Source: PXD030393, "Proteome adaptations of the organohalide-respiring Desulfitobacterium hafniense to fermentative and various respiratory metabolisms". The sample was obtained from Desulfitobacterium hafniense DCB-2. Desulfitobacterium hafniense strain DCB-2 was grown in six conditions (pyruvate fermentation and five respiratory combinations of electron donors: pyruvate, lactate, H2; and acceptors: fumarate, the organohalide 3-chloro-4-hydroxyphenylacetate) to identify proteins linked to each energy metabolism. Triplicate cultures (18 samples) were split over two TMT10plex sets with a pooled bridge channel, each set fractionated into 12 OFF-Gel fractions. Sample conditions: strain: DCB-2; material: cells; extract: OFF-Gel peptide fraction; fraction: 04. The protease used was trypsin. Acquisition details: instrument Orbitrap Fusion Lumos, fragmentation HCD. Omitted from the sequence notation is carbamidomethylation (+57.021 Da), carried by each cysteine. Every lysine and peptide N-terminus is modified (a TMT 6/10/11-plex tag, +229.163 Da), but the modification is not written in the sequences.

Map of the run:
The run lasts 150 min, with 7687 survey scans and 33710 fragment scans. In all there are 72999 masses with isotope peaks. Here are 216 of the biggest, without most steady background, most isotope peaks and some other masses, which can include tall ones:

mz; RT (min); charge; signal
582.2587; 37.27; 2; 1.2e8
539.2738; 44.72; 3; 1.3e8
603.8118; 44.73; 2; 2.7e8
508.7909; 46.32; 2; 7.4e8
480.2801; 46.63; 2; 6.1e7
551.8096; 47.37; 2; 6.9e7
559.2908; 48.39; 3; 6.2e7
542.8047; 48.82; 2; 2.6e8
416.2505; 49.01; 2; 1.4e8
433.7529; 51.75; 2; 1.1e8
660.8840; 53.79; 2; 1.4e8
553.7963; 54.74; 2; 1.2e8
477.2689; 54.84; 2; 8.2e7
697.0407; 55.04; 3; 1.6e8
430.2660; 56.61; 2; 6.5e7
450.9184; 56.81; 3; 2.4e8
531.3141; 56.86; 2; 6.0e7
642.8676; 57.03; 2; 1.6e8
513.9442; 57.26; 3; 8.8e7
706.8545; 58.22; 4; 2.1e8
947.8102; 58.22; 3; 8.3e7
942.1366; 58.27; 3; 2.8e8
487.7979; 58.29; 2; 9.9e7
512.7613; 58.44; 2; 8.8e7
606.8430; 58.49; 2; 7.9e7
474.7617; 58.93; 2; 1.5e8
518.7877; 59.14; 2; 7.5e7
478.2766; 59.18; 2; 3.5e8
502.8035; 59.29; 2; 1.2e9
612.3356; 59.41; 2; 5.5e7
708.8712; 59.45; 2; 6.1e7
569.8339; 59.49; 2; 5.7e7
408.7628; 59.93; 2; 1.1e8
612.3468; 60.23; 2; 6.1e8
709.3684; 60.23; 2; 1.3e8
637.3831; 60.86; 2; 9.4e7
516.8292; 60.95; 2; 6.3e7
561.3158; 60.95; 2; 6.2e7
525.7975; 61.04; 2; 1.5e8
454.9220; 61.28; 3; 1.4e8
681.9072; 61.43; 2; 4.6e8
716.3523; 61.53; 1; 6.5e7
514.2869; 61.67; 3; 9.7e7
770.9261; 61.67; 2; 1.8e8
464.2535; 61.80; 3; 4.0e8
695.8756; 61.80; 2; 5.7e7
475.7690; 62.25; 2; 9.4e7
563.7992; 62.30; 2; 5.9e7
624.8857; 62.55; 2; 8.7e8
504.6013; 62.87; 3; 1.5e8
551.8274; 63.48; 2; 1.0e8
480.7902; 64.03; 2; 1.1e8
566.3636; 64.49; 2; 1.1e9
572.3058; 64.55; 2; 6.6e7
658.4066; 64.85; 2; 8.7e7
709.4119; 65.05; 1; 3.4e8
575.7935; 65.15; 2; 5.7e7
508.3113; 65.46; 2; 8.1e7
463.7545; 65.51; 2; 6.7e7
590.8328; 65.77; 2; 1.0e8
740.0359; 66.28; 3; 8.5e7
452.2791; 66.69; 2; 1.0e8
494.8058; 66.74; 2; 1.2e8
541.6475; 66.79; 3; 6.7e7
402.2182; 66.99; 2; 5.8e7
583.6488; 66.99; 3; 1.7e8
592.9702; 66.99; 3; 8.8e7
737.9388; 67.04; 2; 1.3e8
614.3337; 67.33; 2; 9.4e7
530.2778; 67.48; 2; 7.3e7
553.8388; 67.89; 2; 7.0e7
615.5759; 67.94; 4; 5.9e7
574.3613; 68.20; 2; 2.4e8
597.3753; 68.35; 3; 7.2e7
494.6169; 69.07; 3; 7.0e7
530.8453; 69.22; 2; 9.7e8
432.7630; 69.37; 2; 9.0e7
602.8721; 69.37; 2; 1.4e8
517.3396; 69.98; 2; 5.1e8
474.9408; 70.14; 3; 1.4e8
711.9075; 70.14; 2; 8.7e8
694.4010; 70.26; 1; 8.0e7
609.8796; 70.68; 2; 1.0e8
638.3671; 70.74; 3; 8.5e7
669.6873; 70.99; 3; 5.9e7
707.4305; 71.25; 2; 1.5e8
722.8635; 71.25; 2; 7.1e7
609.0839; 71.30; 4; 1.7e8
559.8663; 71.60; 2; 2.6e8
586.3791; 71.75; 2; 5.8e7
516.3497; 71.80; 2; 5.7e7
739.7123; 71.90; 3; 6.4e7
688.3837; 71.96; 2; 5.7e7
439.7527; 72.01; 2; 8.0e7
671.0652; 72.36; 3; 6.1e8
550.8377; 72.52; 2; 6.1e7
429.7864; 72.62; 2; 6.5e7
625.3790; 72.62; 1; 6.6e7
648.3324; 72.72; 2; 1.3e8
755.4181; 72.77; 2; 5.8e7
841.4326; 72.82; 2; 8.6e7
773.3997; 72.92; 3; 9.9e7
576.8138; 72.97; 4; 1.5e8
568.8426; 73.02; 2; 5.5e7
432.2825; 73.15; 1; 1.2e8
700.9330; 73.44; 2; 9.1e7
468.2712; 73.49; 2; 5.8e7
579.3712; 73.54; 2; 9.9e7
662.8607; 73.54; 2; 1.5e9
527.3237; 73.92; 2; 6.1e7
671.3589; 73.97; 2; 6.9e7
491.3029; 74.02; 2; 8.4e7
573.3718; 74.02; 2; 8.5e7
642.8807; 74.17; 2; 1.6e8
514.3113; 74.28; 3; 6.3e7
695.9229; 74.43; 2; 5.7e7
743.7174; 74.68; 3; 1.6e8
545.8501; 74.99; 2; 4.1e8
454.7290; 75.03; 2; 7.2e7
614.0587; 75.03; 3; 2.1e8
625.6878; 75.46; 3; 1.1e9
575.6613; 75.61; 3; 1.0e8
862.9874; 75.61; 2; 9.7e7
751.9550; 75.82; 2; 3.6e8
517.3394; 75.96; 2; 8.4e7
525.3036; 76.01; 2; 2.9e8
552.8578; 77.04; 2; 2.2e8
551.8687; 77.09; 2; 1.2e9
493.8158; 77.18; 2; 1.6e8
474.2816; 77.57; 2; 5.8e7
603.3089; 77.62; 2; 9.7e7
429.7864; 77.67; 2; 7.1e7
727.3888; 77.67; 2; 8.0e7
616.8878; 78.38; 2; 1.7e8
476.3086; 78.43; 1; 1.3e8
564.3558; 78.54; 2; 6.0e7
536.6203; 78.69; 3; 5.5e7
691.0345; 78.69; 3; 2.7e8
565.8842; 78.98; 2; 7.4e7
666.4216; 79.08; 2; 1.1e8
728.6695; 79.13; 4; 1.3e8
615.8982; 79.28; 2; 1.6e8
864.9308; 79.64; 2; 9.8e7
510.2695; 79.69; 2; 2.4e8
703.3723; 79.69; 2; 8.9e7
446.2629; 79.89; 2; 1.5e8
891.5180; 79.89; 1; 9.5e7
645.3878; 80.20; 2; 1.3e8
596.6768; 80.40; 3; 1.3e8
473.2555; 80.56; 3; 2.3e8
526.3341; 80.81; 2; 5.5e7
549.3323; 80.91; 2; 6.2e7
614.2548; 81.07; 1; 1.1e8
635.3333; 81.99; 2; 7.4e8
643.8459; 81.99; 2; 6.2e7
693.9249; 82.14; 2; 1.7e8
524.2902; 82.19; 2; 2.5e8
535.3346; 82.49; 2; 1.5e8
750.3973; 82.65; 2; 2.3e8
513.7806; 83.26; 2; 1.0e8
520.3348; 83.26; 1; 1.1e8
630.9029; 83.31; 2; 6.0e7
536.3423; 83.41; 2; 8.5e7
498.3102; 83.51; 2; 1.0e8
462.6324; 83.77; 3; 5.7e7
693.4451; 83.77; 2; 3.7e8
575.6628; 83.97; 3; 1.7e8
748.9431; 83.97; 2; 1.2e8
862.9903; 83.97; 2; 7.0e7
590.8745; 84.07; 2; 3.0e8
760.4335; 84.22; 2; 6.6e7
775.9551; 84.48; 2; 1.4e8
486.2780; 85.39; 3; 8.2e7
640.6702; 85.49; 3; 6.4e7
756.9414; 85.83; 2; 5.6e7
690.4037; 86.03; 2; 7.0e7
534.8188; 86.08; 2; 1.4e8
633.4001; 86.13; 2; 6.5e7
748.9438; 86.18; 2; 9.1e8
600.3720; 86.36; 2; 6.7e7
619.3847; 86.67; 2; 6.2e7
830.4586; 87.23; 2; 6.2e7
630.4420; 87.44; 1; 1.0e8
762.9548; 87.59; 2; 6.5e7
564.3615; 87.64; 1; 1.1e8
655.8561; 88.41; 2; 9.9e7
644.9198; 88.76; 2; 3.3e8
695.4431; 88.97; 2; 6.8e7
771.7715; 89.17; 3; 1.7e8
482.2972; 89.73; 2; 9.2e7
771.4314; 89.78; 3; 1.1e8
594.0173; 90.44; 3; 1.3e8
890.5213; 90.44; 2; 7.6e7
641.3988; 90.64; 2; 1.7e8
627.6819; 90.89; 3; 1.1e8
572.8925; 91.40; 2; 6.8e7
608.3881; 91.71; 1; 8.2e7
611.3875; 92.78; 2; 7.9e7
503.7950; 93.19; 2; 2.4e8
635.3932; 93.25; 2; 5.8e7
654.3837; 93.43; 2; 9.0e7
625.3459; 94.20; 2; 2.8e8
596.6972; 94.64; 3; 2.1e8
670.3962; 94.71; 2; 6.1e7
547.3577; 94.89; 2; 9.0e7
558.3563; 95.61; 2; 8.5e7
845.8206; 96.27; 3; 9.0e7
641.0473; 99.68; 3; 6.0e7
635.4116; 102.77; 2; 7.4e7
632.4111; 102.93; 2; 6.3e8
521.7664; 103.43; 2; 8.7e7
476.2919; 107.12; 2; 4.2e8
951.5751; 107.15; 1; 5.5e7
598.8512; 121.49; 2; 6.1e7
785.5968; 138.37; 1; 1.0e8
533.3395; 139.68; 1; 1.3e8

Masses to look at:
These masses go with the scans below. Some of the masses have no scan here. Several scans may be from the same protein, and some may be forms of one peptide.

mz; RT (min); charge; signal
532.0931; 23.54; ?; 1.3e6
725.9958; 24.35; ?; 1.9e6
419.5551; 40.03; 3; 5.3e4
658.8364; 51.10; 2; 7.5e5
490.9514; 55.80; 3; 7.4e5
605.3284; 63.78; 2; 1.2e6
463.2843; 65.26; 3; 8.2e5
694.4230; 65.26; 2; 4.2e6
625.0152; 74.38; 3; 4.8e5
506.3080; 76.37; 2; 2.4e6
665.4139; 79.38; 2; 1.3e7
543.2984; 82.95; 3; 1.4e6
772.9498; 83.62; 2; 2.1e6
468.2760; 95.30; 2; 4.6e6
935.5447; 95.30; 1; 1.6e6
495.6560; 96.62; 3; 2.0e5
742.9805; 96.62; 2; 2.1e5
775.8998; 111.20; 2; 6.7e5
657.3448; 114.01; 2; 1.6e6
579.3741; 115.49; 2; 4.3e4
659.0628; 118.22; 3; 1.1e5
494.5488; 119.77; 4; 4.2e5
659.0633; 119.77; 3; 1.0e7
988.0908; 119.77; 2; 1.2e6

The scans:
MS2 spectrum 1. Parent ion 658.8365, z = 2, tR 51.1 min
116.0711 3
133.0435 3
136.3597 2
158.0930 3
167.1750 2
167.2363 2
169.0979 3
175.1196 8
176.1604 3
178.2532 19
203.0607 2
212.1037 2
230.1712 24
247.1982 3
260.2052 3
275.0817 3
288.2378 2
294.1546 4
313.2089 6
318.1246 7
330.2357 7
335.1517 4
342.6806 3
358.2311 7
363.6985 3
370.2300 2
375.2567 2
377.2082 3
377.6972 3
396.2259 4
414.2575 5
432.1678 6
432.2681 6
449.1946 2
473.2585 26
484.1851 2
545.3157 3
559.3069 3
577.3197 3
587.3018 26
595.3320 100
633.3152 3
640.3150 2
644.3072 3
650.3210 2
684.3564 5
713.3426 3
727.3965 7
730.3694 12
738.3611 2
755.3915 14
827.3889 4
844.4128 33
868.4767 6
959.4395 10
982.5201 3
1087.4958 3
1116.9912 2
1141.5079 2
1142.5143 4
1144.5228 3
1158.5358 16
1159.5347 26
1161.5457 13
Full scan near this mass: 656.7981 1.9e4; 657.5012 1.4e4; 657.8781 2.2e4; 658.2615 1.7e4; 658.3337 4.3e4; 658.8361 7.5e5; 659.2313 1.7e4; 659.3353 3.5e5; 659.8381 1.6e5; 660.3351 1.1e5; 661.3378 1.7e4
Explained peaks:
175.1196: y1 +R
335.1517: y2 +C
449.1946: y3 +N
633.3152: y5 +AL
730.3694: y6 +P
844.4128: y7 +N
959.4395: y8 +D
358.2311: b1 +Q
473.2585: b2 +D
587.3018: b3 +N
684.3564: b4 +P
755.3915: b5 +A
868.4767: b6 +L
982.5201: b7 +N
158.0930: y1-17
318.1246: y2-17
432.1678: y3-17
713.3426: y6-17
827.3889: y7-17
738.3611: b5-17
330.2357: a1
559.3069: a3
727.3965: a5
650.3210: p-17(2+)
396.2259: int NPAL
133.0435: Imm-C(cam)
230.1712: tag ion
Ranking:
1. QDNPALNCR - 99%

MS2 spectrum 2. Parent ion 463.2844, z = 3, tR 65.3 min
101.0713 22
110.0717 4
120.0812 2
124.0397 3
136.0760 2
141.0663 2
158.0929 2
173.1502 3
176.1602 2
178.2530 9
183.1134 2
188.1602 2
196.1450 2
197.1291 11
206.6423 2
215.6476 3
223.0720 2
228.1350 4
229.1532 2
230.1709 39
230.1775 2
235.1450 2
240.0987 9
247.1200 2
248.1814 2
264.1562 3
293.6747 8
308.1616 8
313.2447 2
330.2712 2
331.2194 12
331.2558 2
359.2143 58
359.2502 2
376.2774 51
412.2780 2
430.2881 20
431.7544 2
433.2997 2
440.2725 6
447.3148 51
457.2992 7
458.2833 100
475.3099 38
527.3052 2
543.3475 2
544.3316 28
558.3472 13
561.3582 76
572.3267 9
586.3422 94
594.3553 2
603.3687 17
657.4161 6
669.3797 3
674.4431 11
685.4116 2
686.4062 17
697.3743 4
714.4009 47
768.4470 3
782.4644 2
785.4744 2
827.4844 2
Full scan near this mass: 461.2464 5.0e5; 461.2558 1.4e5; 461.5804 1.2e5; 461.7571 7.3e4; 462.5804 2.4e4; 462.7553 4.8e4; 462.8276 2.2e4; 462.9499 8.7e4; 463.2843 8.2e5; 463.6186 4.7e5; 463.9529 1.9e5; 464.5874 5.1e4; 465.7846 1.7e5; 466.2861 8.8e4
Explained peaks:
376.2774: y1 +K
447.3148: y2 +A
561.3582: y3 +N
674.4431: y4 +L
359.2143: b1 +E
458.2833: b2 +V
586.3422: b3 +Q
714.4009: b4 +Q
827.4844: b5 +L
359.2502: y1-17
215.6476: y2-17(2+)
543.3475: y3-18
544.3316: y3-17
657.4161: y4-17
785.4744: y5-17
440.2725: b2-18
697.3743: b4-17
331.2194: a1
430.2881: a2
558.3472: a3
686.4062: a4
228.1350: int VQ
101.0713: Imm-Q
230.1709: tag ion
Ranking:
1. EVQQLNAK - 99%

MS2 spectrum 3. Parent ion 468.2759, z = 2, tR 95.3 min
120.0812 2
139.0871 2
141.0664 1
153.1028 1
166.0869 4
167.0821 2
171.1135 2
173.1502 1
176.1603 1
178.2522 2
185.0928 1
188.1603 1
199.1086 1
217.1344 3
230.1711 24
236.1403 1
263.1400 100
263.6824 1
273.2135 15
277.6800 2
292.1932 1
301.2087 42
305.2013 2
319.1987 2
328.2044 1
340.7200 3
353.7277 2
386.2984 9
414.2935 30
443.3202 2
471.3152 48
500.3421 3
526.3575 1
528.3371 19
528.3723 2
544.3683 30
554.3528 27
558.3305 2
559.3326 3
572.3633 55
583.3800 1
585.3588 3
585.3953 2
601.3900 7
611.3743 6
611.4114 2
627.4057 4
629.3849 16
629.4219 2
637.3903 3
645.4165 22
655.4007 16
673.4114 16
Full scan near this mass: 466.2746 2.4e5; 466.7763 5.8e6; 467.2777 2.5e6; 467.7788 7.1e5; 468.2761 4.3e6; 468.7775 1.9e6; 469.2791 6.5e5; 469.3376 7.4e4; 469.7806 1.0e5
Explained peaks:
166.0869: y1 +F
263.1400: y2 +P
301.2087: b1 +A
414.2935: b2 +L
471.3152: b3 +G
572.3633: b4 +T
673.4114: b5 +T
554.3528: b4-18
655.4007: b5-18
273.2135: a1
386.2984: a2
443.3202: a3
544.3683: a4
645.4165: a5
171.1135: int LG
199.1086: int TP
120.0812: Imm-F
230.1711: tag ion
Ranking:
1. ALGTTPF - 98%

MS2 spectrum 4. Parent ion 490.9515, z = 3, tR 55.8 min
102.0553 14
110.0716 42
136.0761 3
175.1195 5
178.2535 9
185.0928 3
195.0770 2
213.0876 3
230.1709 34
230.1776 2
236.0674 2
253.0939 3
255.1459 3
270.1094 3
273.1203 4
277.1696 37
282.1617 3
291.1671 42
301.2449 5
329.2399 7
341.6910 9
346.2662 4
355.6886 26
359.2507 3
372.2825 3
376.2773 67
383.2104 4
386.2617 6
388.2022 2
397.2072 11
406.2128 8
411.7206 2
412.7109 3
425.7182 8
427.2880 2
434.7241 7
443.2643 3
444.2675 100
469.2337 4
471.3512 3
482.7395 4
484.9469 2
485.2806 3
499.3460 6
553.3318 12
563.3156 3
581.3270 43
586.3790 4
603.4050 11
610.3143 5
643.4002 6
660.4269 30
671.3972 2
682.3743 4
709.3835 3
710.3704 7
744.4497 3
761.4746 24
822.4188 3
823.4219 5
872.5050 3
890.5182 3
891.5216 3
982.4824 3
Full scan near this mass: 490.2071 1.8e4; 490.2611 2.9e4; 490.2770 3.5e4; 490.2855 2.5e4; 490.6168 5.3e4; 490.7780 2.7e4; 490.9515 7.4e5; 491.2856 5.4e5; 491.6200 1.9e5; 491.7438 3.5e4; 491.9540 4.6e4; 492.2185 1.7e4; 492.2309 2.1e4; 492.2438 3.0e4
Explained peaks:
376.2773: y1 +K
603.4050: y3 +NI
660.4269: y4 +G
761.4746: y5 +T
890.5182: y6 +E
329.2399: b1 +V
444.2675: b2 +D
581.3270: b3 +H
291.1671: b3(2+)
710.3704: b4 +E
355.6886: b4(2+)
406.2128: b5(2+) +T
434.7241: b6(2+) +G
982.4824: b7 +N
359.2507: y1-17
471.3512: y2-18
586.3790: y3-17
643.4002: y4-17
744.4497: y5-17
872.5050: y6-18
563.3156: b3-18
282.1617: b3-18(2+)
397.2072: b5-18(2+)
425.7182: b6-18(2+)
482.7395: b7-18(2+)
301.2449: a1
553.3318: a3
682.3743: a4
484.9469: p-18(3+)
485.2806: p-17(3+)
253.0939: int DH
273.1203: int TGN
102.0553: Imm-E
110.0716: Imm-H
230.1709: tag ion
891.5216: y6 iso1
Ranking:
1. VDHETGNIK - 99%

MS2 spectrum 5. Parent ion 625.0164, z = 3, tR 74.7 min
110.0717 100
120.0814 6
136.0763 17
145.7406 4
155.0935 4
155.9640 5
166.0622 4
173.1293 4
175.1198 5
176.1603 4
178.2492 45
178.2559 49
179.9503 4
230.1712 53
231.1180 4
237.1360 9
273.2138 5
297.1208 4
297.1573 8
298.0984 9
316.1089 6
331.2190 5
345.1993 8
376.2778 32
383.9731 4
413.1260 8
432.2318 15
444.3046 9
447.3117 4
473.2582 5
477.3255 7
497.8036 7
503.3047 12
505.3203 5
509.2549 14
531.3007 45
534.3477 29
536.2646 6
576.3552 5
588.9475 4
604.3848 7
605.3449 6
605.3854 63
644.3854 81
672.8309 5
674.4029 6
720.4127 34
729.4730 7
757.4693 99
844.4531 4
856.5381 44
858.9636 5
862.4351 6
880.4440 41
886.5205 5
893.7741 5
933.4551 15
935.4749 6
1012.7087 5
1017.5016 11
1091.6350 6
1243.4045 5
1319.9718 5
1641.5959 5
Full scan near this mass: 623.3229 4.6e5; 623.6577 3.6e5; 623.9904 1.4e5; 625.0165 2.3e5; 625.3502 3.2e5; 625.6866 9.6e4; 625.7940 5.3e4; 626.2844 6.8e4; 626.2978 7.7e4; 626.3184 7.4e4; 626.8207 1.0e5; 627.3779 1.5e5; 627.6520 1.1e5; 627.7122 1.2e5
Explained peaks:
376.2778: y1 +K
477.3255: y2 +T
534.3477: y3 +G
605.3854: y4 +A
720.4127: y5 +N(+0.98)
880.4440: y6 +C
1017.5016: y7 +H
509.2549: y7(2+)
345.1993: b1 +D
432.2318: b2 +S
531.3007: b3 +V
644.3854: b4 +I
757.4693: b5 +L
856.5381: b6 +V
862.4351: y6-18
503.3047: a3
729.4730: a5
237.1360: int VH
298.0984: int HC
413.1260: int HCN(+0.98)
110.0717: Imm-H
230.1712: tag ion
Ranking:
1. DSVILVHCN(+0.98)AGTK - 99%

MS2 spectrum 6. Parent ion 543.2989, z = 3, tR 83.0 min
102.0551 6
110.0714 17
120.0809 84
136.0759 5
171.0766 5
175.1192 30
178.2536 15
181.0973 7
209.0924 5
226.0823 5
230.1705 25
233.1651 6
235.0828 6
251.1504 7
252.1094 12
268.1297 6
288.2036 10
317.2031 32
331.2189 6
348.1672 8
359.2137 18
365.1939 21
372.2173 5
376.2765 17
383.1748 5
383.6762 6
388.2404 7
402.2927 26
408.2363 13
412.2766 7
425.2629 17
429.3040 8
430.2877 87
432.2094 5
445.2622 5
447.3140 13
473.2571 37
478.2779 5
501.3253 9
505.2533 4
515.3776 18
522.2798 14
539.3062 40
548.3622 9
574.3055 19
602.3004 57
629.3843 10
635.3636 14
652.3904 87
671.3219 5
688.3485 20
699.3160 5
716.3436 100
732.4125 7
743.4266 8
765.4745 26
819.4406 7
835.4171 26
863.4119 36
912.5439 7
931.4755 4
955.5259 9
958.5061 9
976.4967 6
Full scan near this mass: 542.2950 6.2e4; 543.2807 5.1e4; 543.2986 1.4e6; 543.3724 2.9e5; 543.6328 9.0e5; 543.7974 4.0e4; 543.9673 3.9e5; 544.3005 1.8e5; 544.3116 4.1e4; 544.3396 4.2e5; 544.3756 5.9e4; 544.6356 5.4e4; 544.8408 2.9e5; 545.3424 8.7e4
Explained peaks:
175.1192: y1 +R
288.2036: y2 +L
425.2629: y3 +H
539.3062: y4 +N
652.3904: y5 +L
765.4745: y6 +I
912.5439: y7 +F
359.2137: b1 +E
473.2571: b2 +N
602.3004: b3 +E
716.3436: b4 +N
863.4119: b5 +F
976.4967: b6 +I
408.2363: y3-17
522.2798: y4-17
635.3636: y5-17
699.3160: b4-17
331.2189: a1
445.2622: a2
574.3055: a3
688.3485: a4
835.4171: a5
251.1504: int HL
252.1094: int NH
365.1939: int LNH
478.2779: int ILNH
102.0551: Imm-E
110.0714: Imm-H
120.0809: Imm-F
230.1705: tag ion
Ranking:
1. ENENFILNHLR - 99%

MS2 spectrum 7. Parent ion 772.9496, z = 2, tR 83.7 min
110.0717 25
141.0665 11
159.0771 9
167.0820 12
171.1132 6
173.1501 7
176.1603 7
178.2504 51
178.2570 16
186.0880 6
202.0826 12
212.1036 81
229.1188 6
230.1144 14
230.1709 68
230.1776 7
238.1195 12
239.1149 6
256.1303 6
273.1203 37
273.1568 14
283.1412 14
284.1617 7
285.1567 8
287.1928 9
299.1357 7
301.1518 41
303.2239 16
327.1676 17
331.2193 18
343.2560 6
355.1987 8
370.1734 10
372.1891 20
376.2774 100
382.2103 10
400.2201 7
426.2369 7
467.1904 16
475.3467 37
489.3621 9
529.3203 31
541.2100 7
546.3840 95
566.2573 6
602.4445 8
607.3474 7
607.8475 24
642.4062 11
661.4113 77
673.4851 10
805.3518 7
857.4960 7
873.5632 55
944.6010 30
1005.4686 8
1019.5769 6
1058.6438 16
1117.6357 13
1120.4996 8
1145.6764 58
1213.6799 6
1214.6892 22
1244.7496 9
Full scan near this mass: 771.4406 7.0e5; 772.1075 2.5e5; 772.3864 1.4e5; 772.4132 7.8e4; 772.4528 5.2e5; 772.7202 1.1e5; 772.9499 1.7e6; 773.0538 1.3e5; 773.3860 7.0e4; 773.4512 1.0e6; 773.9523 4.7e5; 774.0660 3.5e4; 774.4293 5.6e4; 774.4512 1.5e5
Explained peaks:
376.2774: y1 +K
489.3621: y2 +I
602.4445: y3 +L
673.4851: y4 +A
1019.5769: y7 +CAD
1213.6799: y9 +PP
607.3474: y9(2+)
331.2193: b1 +T
303.2239: a1
230.1709: tag ion
607.8475: y9(2+) iso1
1214.6892: y9 iso1
Ranking:
1. TPPCADALIK isolated at M+1 - 60%

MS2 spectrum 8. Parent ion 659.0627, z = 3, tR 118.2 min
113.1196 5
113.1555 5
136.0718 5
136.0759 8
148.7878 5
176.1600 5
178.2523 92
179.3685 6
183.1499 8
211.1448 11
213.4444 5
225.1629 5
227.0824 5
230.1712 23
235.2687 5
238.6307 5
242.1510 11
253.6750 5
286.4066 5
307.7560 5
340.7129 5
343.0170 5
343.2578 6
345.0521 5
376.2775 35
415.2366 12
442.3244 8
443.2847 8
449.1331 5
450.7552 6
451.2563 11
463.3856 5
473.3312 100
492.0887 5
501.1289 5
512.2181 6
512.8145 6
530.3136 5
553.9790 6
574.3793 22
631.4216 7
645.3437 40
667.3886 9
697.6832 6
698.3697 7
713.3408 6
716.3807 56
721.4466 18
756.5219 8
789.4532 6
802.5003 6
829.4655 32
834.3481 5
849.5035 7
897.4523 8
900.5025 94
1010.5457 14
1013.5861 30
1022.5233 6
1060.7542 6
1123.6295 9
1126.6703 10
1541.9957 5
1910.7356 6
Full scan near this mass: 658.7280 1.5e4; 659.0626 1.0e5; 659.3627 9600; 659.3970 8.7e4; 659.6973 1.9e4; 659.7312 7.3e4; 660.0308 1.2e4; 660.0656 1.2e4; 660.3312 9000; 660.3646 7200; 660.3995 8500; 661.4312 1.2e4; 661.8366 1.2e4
Explained peaks:
376.2775: y1 +K
473.3312: y2 +P
574.3793: y3 +T
721.4466: y4 +F
849.5035: y5 +Q
443.2847: b2 +NV
530.3136: b3 +S
645.3437: b4 +D
716.3807: b5 +A
829.4655: b6 +L
900.5025: b7 +A
1013.5861: b8 +I
1126.6703: b9 +L
698.3697: b5-18
242.1510: int LQ
230.1712: tag ion
Ranking:
1. NVSDALAILQFTPK - 99%

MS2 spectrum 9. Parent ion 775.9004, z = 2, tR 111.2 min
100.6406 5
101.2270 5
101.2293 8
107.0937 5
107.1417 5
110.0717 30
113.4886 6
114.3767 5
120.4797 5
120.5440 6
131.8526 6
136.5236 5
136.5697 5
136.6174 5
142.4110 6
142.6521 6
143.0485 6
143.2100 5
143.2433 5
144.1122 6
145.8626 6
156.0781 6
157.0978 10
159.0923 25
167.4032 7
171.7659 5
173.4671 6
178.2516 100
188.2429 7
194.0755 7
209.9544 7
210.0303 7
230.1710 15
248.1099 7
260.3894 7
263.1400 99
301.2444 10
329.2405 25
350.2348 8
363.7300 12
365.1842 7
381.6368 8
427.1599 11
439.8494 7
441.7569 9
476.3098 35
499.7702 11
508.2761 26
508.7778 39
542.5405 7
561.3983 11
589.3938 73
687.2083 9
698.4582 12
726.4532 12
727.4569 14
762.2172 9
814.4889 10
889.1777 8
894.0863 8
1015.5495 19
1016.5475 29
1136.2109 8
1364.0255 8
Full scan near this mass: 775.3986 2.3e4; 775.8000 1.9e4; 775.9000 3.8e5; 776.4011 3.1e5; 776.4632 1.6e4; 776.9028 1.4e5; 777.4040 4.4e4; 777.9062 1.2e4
Explained peaks:
263.1400: y2 +PF
329.2405: b1 +V
476.3098: b2 +F
589.3938: b3 +L
726.4532: b4 +H
1015.5495: b7 +SSD
508.2761: b7(2+)
441.7569: b6-18(2+)
301.2444: a1
561.3983: a3
698.4582: a4
427.1599: int HSSD
110.0717: Imm-H
159.0923: Imm-W
230.1710: tag ion
Ranking:
1. VFLHSSDWSPF - 99%

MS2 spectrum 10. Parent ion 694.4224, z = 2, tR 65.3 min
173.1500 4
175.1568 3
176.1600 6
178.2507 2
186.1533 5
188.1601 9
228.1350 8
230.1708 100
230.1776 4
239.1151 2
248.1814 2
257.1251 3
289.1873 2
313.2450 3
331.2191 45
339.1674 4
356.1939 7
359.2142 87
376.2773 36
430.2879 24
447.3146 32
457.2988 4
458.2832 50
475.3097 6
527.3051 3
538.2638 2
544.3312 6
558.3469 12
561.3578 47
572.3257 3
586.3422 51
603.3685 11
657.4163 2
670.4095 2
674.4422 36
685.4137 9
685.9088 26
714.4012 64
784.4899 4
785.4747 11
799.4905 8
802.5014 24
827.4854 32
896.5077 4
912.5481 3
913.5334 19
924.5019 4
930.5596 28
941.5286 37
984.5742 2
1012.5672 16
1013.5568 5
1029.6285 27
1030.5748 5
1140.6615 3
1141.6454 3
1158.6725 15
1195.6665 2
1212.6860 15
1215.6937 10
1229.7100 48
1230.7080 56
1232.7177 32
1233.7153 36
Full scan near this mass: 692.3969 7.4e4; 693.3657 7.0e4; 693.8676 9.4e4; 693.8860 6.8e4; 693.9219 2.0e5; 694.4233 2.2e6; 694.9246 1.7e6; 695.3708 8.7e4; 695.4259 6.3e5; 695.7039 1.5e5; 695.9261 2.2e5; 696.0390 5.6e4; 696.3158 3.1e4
The same neutral mass as scan 2, in a different charge state and at about the same time. The peaks in common include that scan's b2, b3, b4, b5, y1, y2, y3 and y4.
Explained peaks:
376.2773: y1 +K
447.3146: y2 +A
561.3578: y3 +N
674.4422: y4 +L
802.5014: y5 +Q
930.5596: y6 +Q
1029.6285: y7 +V
359.2142: b1 +E
458.2832: b2 +V
586.3422: b3 +Q
714.4012: b4 +Q
827.4854: b5 +L
941.5286: b6 +N
1012.5672: b7 +A
544.3312: y3-17
657.4163: y4-17
785.4747: y5-17
913.5334: y6-17
924.5019: b6-17
331.2191: a1
430.2879: a2
558.3469: a3
799.4905: a5
984.5742: a7
685.4137: p-18(2+)
685.9088: p-17(2+)
228.1350: int VQ
257.1251: int QQ
356.1939: int VQQ
230.1708: tag ion
Ranking:
1. EVQQLNAK - 99%

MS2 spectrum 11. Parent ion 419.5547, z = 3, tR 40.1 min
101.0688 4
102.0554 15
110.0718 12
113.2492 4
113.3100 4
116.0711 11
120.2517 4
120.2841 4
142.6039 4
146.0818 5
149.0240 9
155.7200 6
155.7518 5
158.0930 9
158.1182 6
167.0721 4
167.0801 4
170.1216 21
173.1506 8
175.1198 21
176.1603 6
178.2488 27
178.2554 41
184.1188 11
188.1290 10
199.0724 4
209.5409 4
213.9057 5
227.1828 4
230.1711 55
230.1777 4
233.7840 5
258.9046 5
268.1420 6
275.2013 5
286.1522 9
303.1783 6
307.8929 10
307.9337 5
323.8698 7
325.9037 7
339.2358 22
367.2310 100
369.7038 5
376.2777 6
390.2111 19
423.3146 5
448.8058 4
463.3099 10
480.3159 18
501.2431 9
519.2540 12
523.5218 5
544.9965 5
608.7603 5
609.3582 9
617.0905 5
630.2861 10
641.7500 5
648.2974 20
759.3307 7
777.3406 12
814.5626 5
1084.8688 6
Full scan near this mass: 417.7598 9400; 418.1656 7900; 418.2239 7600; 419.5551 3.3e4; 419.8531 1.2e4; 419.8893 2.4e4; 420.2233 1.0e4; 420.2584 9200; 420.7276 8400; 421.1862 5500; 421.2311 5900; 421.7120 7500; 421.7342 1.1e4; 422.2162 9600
Explained peaks:
175.1198: y1 +R
303.1783: y2 +Q
390.2111: y3 +S
519.2540: y4 +E
648.2974: y5 +E
777.3406: y6 +E
367.2310: b1 +H
184.1188: b1(2+)
480.3159: b2 +L
609.3582: b3 +E
369.7038: b4(2+) +E
158.0930: y1-17
286.1522: y2-17
501.2431: y4-18
630.2861: y5-18
759.3307: y6-18
339.2358: a1
102.0554: Imm-E
110.0718: Imm-H
230.1711: tag ion
Ranking:
1. HLEEESQR - 99%

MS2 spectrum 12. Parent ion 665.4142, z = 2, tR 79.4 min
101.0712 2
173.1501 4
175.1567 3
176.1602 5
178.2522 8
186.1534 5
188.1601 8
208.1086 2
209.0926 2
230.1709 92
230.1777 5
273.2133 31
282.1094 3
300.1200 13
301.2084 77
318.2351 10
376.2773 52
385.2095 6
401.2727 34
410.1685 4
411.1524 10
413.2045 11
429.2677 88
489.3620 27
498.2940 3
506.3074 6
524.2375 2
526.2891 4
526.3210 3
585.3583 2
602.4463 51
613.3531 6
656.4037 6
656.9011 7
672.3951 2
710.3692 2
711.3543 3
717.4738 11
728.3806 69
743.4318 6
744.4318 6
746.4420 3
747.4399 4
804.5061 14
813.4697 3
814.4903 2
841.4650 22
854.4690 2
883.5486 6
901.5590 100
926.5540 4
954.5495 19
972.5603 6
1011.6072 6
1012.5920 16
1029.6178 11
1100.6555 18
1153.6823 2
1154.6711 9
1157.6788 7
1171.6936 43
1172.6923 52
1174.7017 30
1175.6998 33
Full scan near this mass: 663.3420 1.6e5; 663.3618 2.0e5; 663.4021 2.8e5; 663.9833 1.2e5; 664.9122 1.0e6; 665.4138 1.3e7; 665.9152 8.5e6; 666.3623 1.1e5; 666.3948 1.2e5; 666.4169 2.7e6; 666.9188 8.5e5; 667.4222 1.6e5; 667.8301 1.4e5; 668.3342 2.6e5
Explained peaks:
376.2773: y1 +K
489.3620: y2 +L
602.4463: y3 +L
717.4738: y4 +D
804.5061: y5 +S
901.5590: y6 +P
1029.6178: y7 +Q
301.2084: b1 +A
429.2677: b2 +Q
526.3210: b3 +P
613.3531: b4 +S
728.3806: b5 +D
841.4650: b6 +L
954.5495: b7 +L
883.5486: y6-18
1011.6072: y7-18
1012.5920: y7-17
506.3074: y7-18(2+)
710.3692: b5-18
711.3543: b5-17
273.2133: a1
401.2727: a2
585.3583: a4
813.4697: a6
926.5540: a7
656.4037: p-18(2+)
656.9011: p-17(2+)
282.1094: int PSD-18
300.1200: int PSD
413.2045: int PSDL
526.2891: int PSDLL
101.0712: Imm-Q
230.1709: tag ion
Ranking:
1. AQPSDLLK - 99%

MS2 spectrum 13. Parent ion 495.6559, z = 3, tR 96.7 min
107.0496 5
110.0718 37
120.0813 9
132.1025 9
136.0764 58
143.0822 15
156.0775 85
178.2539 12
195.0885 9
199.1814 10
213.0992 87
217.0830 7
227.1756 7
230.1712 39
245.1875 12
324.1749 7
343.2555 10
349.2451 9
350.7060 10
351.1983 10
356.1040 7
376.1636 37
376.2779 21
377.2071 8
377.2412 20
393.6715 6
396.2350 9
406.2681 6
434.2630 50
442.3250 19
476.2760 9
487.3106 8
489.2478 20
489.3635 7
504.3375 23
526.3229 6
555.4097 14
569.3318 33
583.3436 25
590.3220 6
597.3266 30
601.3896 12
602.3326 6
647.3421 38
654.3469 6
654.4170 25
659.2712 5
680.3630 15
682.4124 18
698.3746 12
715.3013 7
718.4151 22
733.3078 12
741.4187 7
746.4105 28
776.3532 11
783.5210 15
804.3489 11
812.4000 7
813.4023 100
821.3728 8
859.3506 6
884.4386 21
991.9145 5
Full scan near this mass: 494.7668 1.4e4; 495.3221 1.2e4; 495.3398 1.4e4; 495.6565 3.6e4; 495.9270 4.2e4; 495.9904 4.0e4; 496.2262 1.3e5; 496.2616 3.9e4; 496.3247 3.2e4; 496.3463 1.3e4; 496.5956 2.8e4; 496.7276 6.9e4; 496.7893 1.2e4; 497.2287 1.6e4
Explained peaks:
376.2779: y1 +K
504.3375: y2 +Q
601.3896: y3 +P
343.2555: b1 +I
442.3250: b2 +V
555.4097: b3 +L
783.5210: b5 +LD
487.3106: y2-17
230.1712: tag ion
Ranking:
1. IVLLDTPQK - 90%

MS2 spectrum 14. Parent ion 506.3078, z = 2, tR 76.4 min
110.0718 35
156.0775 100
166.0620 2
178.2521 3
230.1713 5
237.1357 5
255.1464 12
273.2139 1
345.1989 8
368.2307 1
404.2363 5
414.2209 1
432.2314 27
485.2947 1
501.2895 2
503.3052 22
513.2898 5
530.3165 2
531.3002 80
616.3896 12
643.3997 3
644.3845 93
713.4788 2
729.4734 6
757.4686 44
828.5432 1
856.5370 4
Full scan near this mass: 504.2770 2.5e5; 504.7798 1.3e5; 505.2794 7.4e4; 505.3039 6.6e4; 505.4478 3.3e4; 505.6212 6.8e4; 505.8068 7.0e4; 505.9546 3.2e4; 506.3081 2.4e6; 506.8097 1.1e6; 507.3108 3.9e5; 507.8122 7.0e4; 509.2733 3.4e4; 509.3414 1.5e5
Compared with scan 5, the neutral mass is about 861.43 Da lighter. The peaks in common include that scan's b1, b2, b3, b4, b5 and b6. Shifted by that mass: that scan's y7 to 156.0775 (y1 here).
Explained peaks:
156.0775: y1 +H
255.1464: y2 +V
368.2307: y3 +L
345.1989: b1 +D
432.2314: b2 +S
531.3002: b3 +V
644.3845: b4 +I
757.4686: b5 +L
856.5370: b6 +V
237.1357: y2-18
414.2209: b2-18
513.2898: b3-18
404.2363: a2
503.3052: a3
616.3896: a4
729.4734: a5
828.5432: a6
110.0718: Imm-H
230.1713: tag ion
Ranking:
1. DSVILVH - 99%

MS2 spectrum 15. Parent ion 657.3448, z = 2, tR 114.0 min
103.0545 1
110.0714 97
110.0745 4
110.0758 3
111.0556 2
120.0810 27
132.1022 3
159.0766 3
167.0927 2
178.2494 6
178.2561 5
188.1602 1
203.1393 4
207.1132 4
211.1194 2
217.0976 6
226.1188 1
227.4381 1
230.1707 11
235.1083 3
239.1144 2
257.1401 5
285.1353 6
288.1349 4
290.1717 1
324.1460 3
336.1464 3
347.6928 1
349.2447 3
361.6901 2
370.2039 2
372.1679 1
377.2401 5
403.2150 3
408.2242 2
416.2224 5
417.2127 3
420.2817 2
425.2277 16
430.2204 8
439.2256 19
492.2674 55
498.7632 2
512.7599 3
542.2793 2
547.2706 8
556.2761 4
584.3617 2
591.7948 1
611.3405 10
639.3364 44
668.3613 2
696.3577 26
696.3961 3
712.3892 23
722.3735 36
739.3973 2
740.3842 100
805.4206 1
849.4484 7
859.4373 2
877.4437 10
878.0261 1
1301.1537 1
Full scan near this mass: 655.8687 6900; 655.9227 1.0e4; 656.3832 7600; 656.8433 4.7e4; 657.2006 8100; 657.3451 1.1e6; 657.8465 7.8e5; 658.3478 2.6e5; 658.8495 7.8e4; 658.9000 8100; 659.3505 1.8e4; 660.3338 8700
Explained peaks:
132.1022: y1 +L
203.1393: y2 +A
290.1717: y3 +S
377.2401: b1 +F
492.2674: b2 +D
639.3364: b3 +F
740.3842: b4 +T
877.4437: b5 +H
439.2256: b5(2+)
512.7599: b6(2+) +F
556.2761: b7(2+) +S
591.7948: b8(2+) +A
722.3735: b4-18
859.4373: b5-18
430.2204: b5-18(2+)
547.2706: b7-18(2+)
349.2447: a1
611.3405: a3
712.3892: a4
849.4484: a5
159.0766: int SA
207.1132: int FS-28
211.1194: int TH-28
217.0976: int FS-18
235.1083: int FS
239.1144: int TH
257.1401: int HF-28
285.1353: int HF
372.1679: int HFS
110.0714: Imm-H
120.0810: Imm-F
230.1707: tag ion
Ranking:
1. FDFTHFSAL - 99%

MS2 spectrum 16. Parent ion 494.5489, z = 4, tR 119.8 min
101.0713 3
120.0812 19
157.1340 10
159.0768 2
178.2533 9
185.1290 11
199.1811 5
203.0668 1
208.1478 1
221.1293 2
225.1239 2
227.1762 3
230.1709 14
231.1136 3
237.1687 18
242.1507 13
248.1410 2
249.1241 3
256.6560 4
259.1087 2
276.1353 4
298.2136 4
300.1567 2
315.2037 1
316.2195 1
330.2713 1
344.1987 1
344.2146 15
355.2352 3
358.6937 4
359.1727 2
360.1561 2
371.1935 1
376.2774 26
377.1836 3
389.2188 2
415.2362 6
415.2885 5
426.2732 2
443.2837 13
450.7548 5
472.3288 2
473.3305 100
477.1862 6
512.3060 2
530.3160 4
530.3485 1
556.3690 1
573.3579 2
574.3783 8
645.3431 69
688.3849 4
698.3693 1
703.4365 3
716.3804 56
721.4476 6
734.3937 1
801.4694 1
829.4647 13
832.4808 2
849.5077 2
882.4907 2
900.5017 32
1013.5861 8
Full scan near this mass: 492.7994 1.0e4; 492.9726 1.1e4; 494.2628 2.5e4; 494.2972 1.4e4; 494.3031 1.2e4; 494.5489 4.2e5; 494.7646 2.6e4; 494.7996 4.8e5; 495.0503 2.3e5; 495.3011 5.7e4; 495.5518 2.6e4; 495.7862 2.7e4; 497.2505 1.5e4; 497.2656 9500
The same neutral mass as scan 8, in a different charge state, but 2 min later. Recurring here: that scan's b6, b7, b8, y1, y2, y3, y4 and y5.
Explained peaks:
376.2774: y1 +K
473.3305: y2 +P
237.1687: y2(2+)
574.3783: y3 +T
721.4476: y4 +F
849.5077: y5 +Q
344.2146: b1 +N
443.2837: b2 +V
530.3160: b3 +S
645.3431: b4 +D
716.3804: b5 +A
829.4647: b6 +L
900.5017: b7 +A
1013.5861: b8 +I
556.3690: y3-18
703.4365: y4-18
832.4808: y5-17
512.3060: b3-18
698.3693: b5-18
882.4907: b7-18
316.2195: a1
415.2885: a2
688.3849: a5
801.4694: a6
157.1340: int AL-28
185.1290: int AL
199.1811: int IL-28
203.0668: int SD
221.1293: int FT-28
227.1762: int IL
231.1136: int FT-18
242.1507: int LQ
248.1410: int QF-28
249.1241: int FT
276.1353: int QF
298.2136: int LAI
300.1567: int DAL
355.2352: int ILQ
359.1727: int QFT-18
371.1935: int DALA
377.1836: int QFT
389.2188: int LQF
426.2732: int AILQ
101.0713: Imm-Q
120.0812: Imm-F
230.1709: tag ion
Ranking:
1. NVSDALAILQFTPK - 99%

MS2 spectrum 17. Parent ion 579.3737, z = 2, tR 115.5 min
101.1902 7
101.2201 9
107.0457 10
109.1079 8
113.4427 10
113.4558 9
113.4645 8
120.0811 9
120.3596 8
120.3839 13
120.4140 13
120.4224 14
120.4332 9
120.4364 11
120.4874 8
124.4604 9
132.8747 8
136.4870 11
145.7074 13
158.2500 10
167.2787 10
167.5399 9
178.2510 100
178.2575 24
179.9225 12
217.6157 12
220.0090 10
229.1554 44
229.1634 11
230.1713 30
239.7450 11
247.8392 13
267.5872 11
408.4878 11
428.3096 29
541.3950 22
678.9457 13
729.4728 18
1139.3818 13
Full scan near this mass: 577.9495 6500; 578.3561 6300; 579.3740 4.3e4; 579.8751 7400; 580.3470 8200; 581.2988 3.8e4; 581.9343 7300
Explained peaks:
229.1554: y2 +PL
428.3096: b2 +VV
541.3950: b3 +I
729.4728: b5 +TS
230.1713: tag ion
Ranking:
1. VVITSISPL - 98%

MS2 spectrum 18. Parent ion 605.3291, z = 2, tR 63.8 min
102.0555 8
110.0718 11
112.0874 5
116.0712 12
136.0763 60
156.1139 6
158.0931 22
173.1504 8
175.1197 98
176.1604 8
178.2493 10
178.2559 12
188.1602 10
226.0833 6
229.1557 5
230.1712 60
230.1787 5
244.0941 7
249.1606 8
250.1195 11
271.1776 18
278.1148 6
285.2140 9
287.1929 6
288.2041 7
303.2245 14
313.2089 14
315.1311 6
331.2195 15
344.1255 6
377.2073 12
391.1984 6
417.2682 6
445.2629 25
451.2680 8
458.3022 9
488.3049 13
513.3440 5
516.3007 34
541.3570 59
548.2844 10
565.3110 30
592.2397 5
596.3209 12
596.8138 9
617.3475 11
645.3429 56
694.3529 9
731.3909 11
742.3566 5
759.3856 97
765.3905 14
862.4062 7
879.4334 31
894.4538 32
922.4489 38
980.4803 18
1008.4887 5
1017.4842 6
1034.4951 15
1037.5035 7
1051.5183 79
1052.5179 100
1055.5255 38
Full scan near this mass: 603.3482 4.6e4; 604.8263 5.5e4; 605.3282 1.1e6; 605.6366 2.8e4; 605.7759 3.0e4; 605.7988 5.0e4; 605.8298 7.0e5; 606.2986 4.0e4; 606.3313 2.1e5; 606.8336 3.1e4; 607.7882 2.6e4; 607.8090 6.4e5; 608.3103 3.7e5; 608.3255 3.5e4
Explained peaks:
175.1197: y1 +R
288.2041: y2 +L
451.2680: y3 +Y
565.3110: y4 +N
694.3529: y5 +E
765.3905: y6 +A
879.4334: y7 +N
331.2195: b1 +T
445.2629: b2 +N
516.3007: b3 +A
645.3429: b4 +E
759.3856: b5 +N
922.4489: b6 +Y
158.0931: y1-17
271.1776: y2-17
548.2844: y4-17
862.4062: y7-17
742.3566: b5-17
303.2245: a1
417.2682: a2
488.3049: a3
617.3475: a4
731.3909: a5
894.4538: a6
596.3209: p-18(2+)
596.8138: p-17(2+)
226.0833: int EN-18
244.0941: int EN
250.1195: int NY-28
278.1148: int NY
315.1311: int NAE
391.1984: int NYL
102.0555: Imm-E
112.0874: Imm-R-17
136.0763: Imm-Y
230.1712: tag ion
Ranking:
1. TNAENYLR - 99%

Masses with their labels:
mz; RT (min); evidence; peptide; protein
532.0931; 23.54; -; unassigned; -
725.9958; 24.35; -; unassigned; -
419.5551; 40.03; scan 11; HLEEESQR; Methyl-accepting chemotaxis sensory transducer (B8G098)
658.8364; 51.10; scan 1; QDNPALNCR; Riboflavin biosynthesis protein RibD (B8FXB3)
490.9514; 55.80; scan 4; VDHETGNIK; Rhodanese domain protein (B8G167)
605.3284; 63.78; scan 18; TNAENYLR; Periplasmic solute binding protein (B8FYU8)
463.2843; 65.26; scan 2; EVQQLNAK; alaS
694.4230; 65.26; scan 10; EVQQLNAK; alaS
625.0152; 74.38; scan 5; DSVILVHCN(+0.98)AGTK; Rhodanese domain protein (B8G167)
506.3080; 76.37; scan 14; DSVILVH; Rhodanese domain protein (B8G167)
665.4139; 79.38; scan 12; AQPSDLLK; alaS
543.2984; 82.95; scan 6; ENENFILNHLR; alaS
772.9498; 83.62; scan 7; TPPCADALIK isolated at M+1 (uncertain); Riboflavin biosynthesis protein RibD (B8FXB3), if the peptide is right
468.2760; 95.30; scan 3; ALGTTPF; alaS
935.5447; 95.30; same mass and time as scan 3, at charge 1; ALGTTPF; alaS
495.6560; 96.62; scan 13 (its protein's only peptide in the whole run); IVLLDTPQK; Glycosyl transferase group 1 (B8FTU2) (rests on one peptide)
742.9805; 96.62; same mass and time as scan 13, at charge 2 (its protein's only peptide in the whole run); IVLLDTPQK; Glycosyl transferase group 1 (B8FTU2) (rests on one peptide)
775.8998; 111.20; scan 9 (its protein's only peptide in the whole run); VFLHSSDWSPF; FHA domain containing protein (B8FS77) (rests on one peptide)
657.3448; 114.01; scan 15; FDFTHFSAL; alaS
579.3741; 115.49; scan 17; VVITSISPL; Periplasmic solute binding protein (B8FYU8)
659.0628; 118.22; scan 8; NVSDALAILQFTPK; rplV
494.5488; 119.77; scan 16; NVSDALAILQFTPK; rplV
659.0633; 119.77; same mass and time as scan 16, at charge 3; NVSDALAILQFTPK; rplV
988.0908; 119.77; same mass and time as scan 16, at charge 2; NVSDALAILQFTPK; rplV

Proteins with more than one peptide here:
- Scans 2, 3, 6, 10, 12 and 15: 5 peptides of Alanine--tRNA ligase (alaS, Q24UT2). These scans cover residues 340-350, 450-456, 595-603, 722-729 and 744-751 of its 875 residues.
- Scans 4, 5 and 14: 3 peptides of Rhodanese domain protein (Dhaf_1225, B8G167). These scans cover residues 200-208 and 238-250 of its 284 residues.
- Scans 17 and 18: 2 peptides of Periplasmic solute binding protein (Dhaf_2998, B8FYU8). These scans cover residues 39-47 and 192-199 of its 328 residues.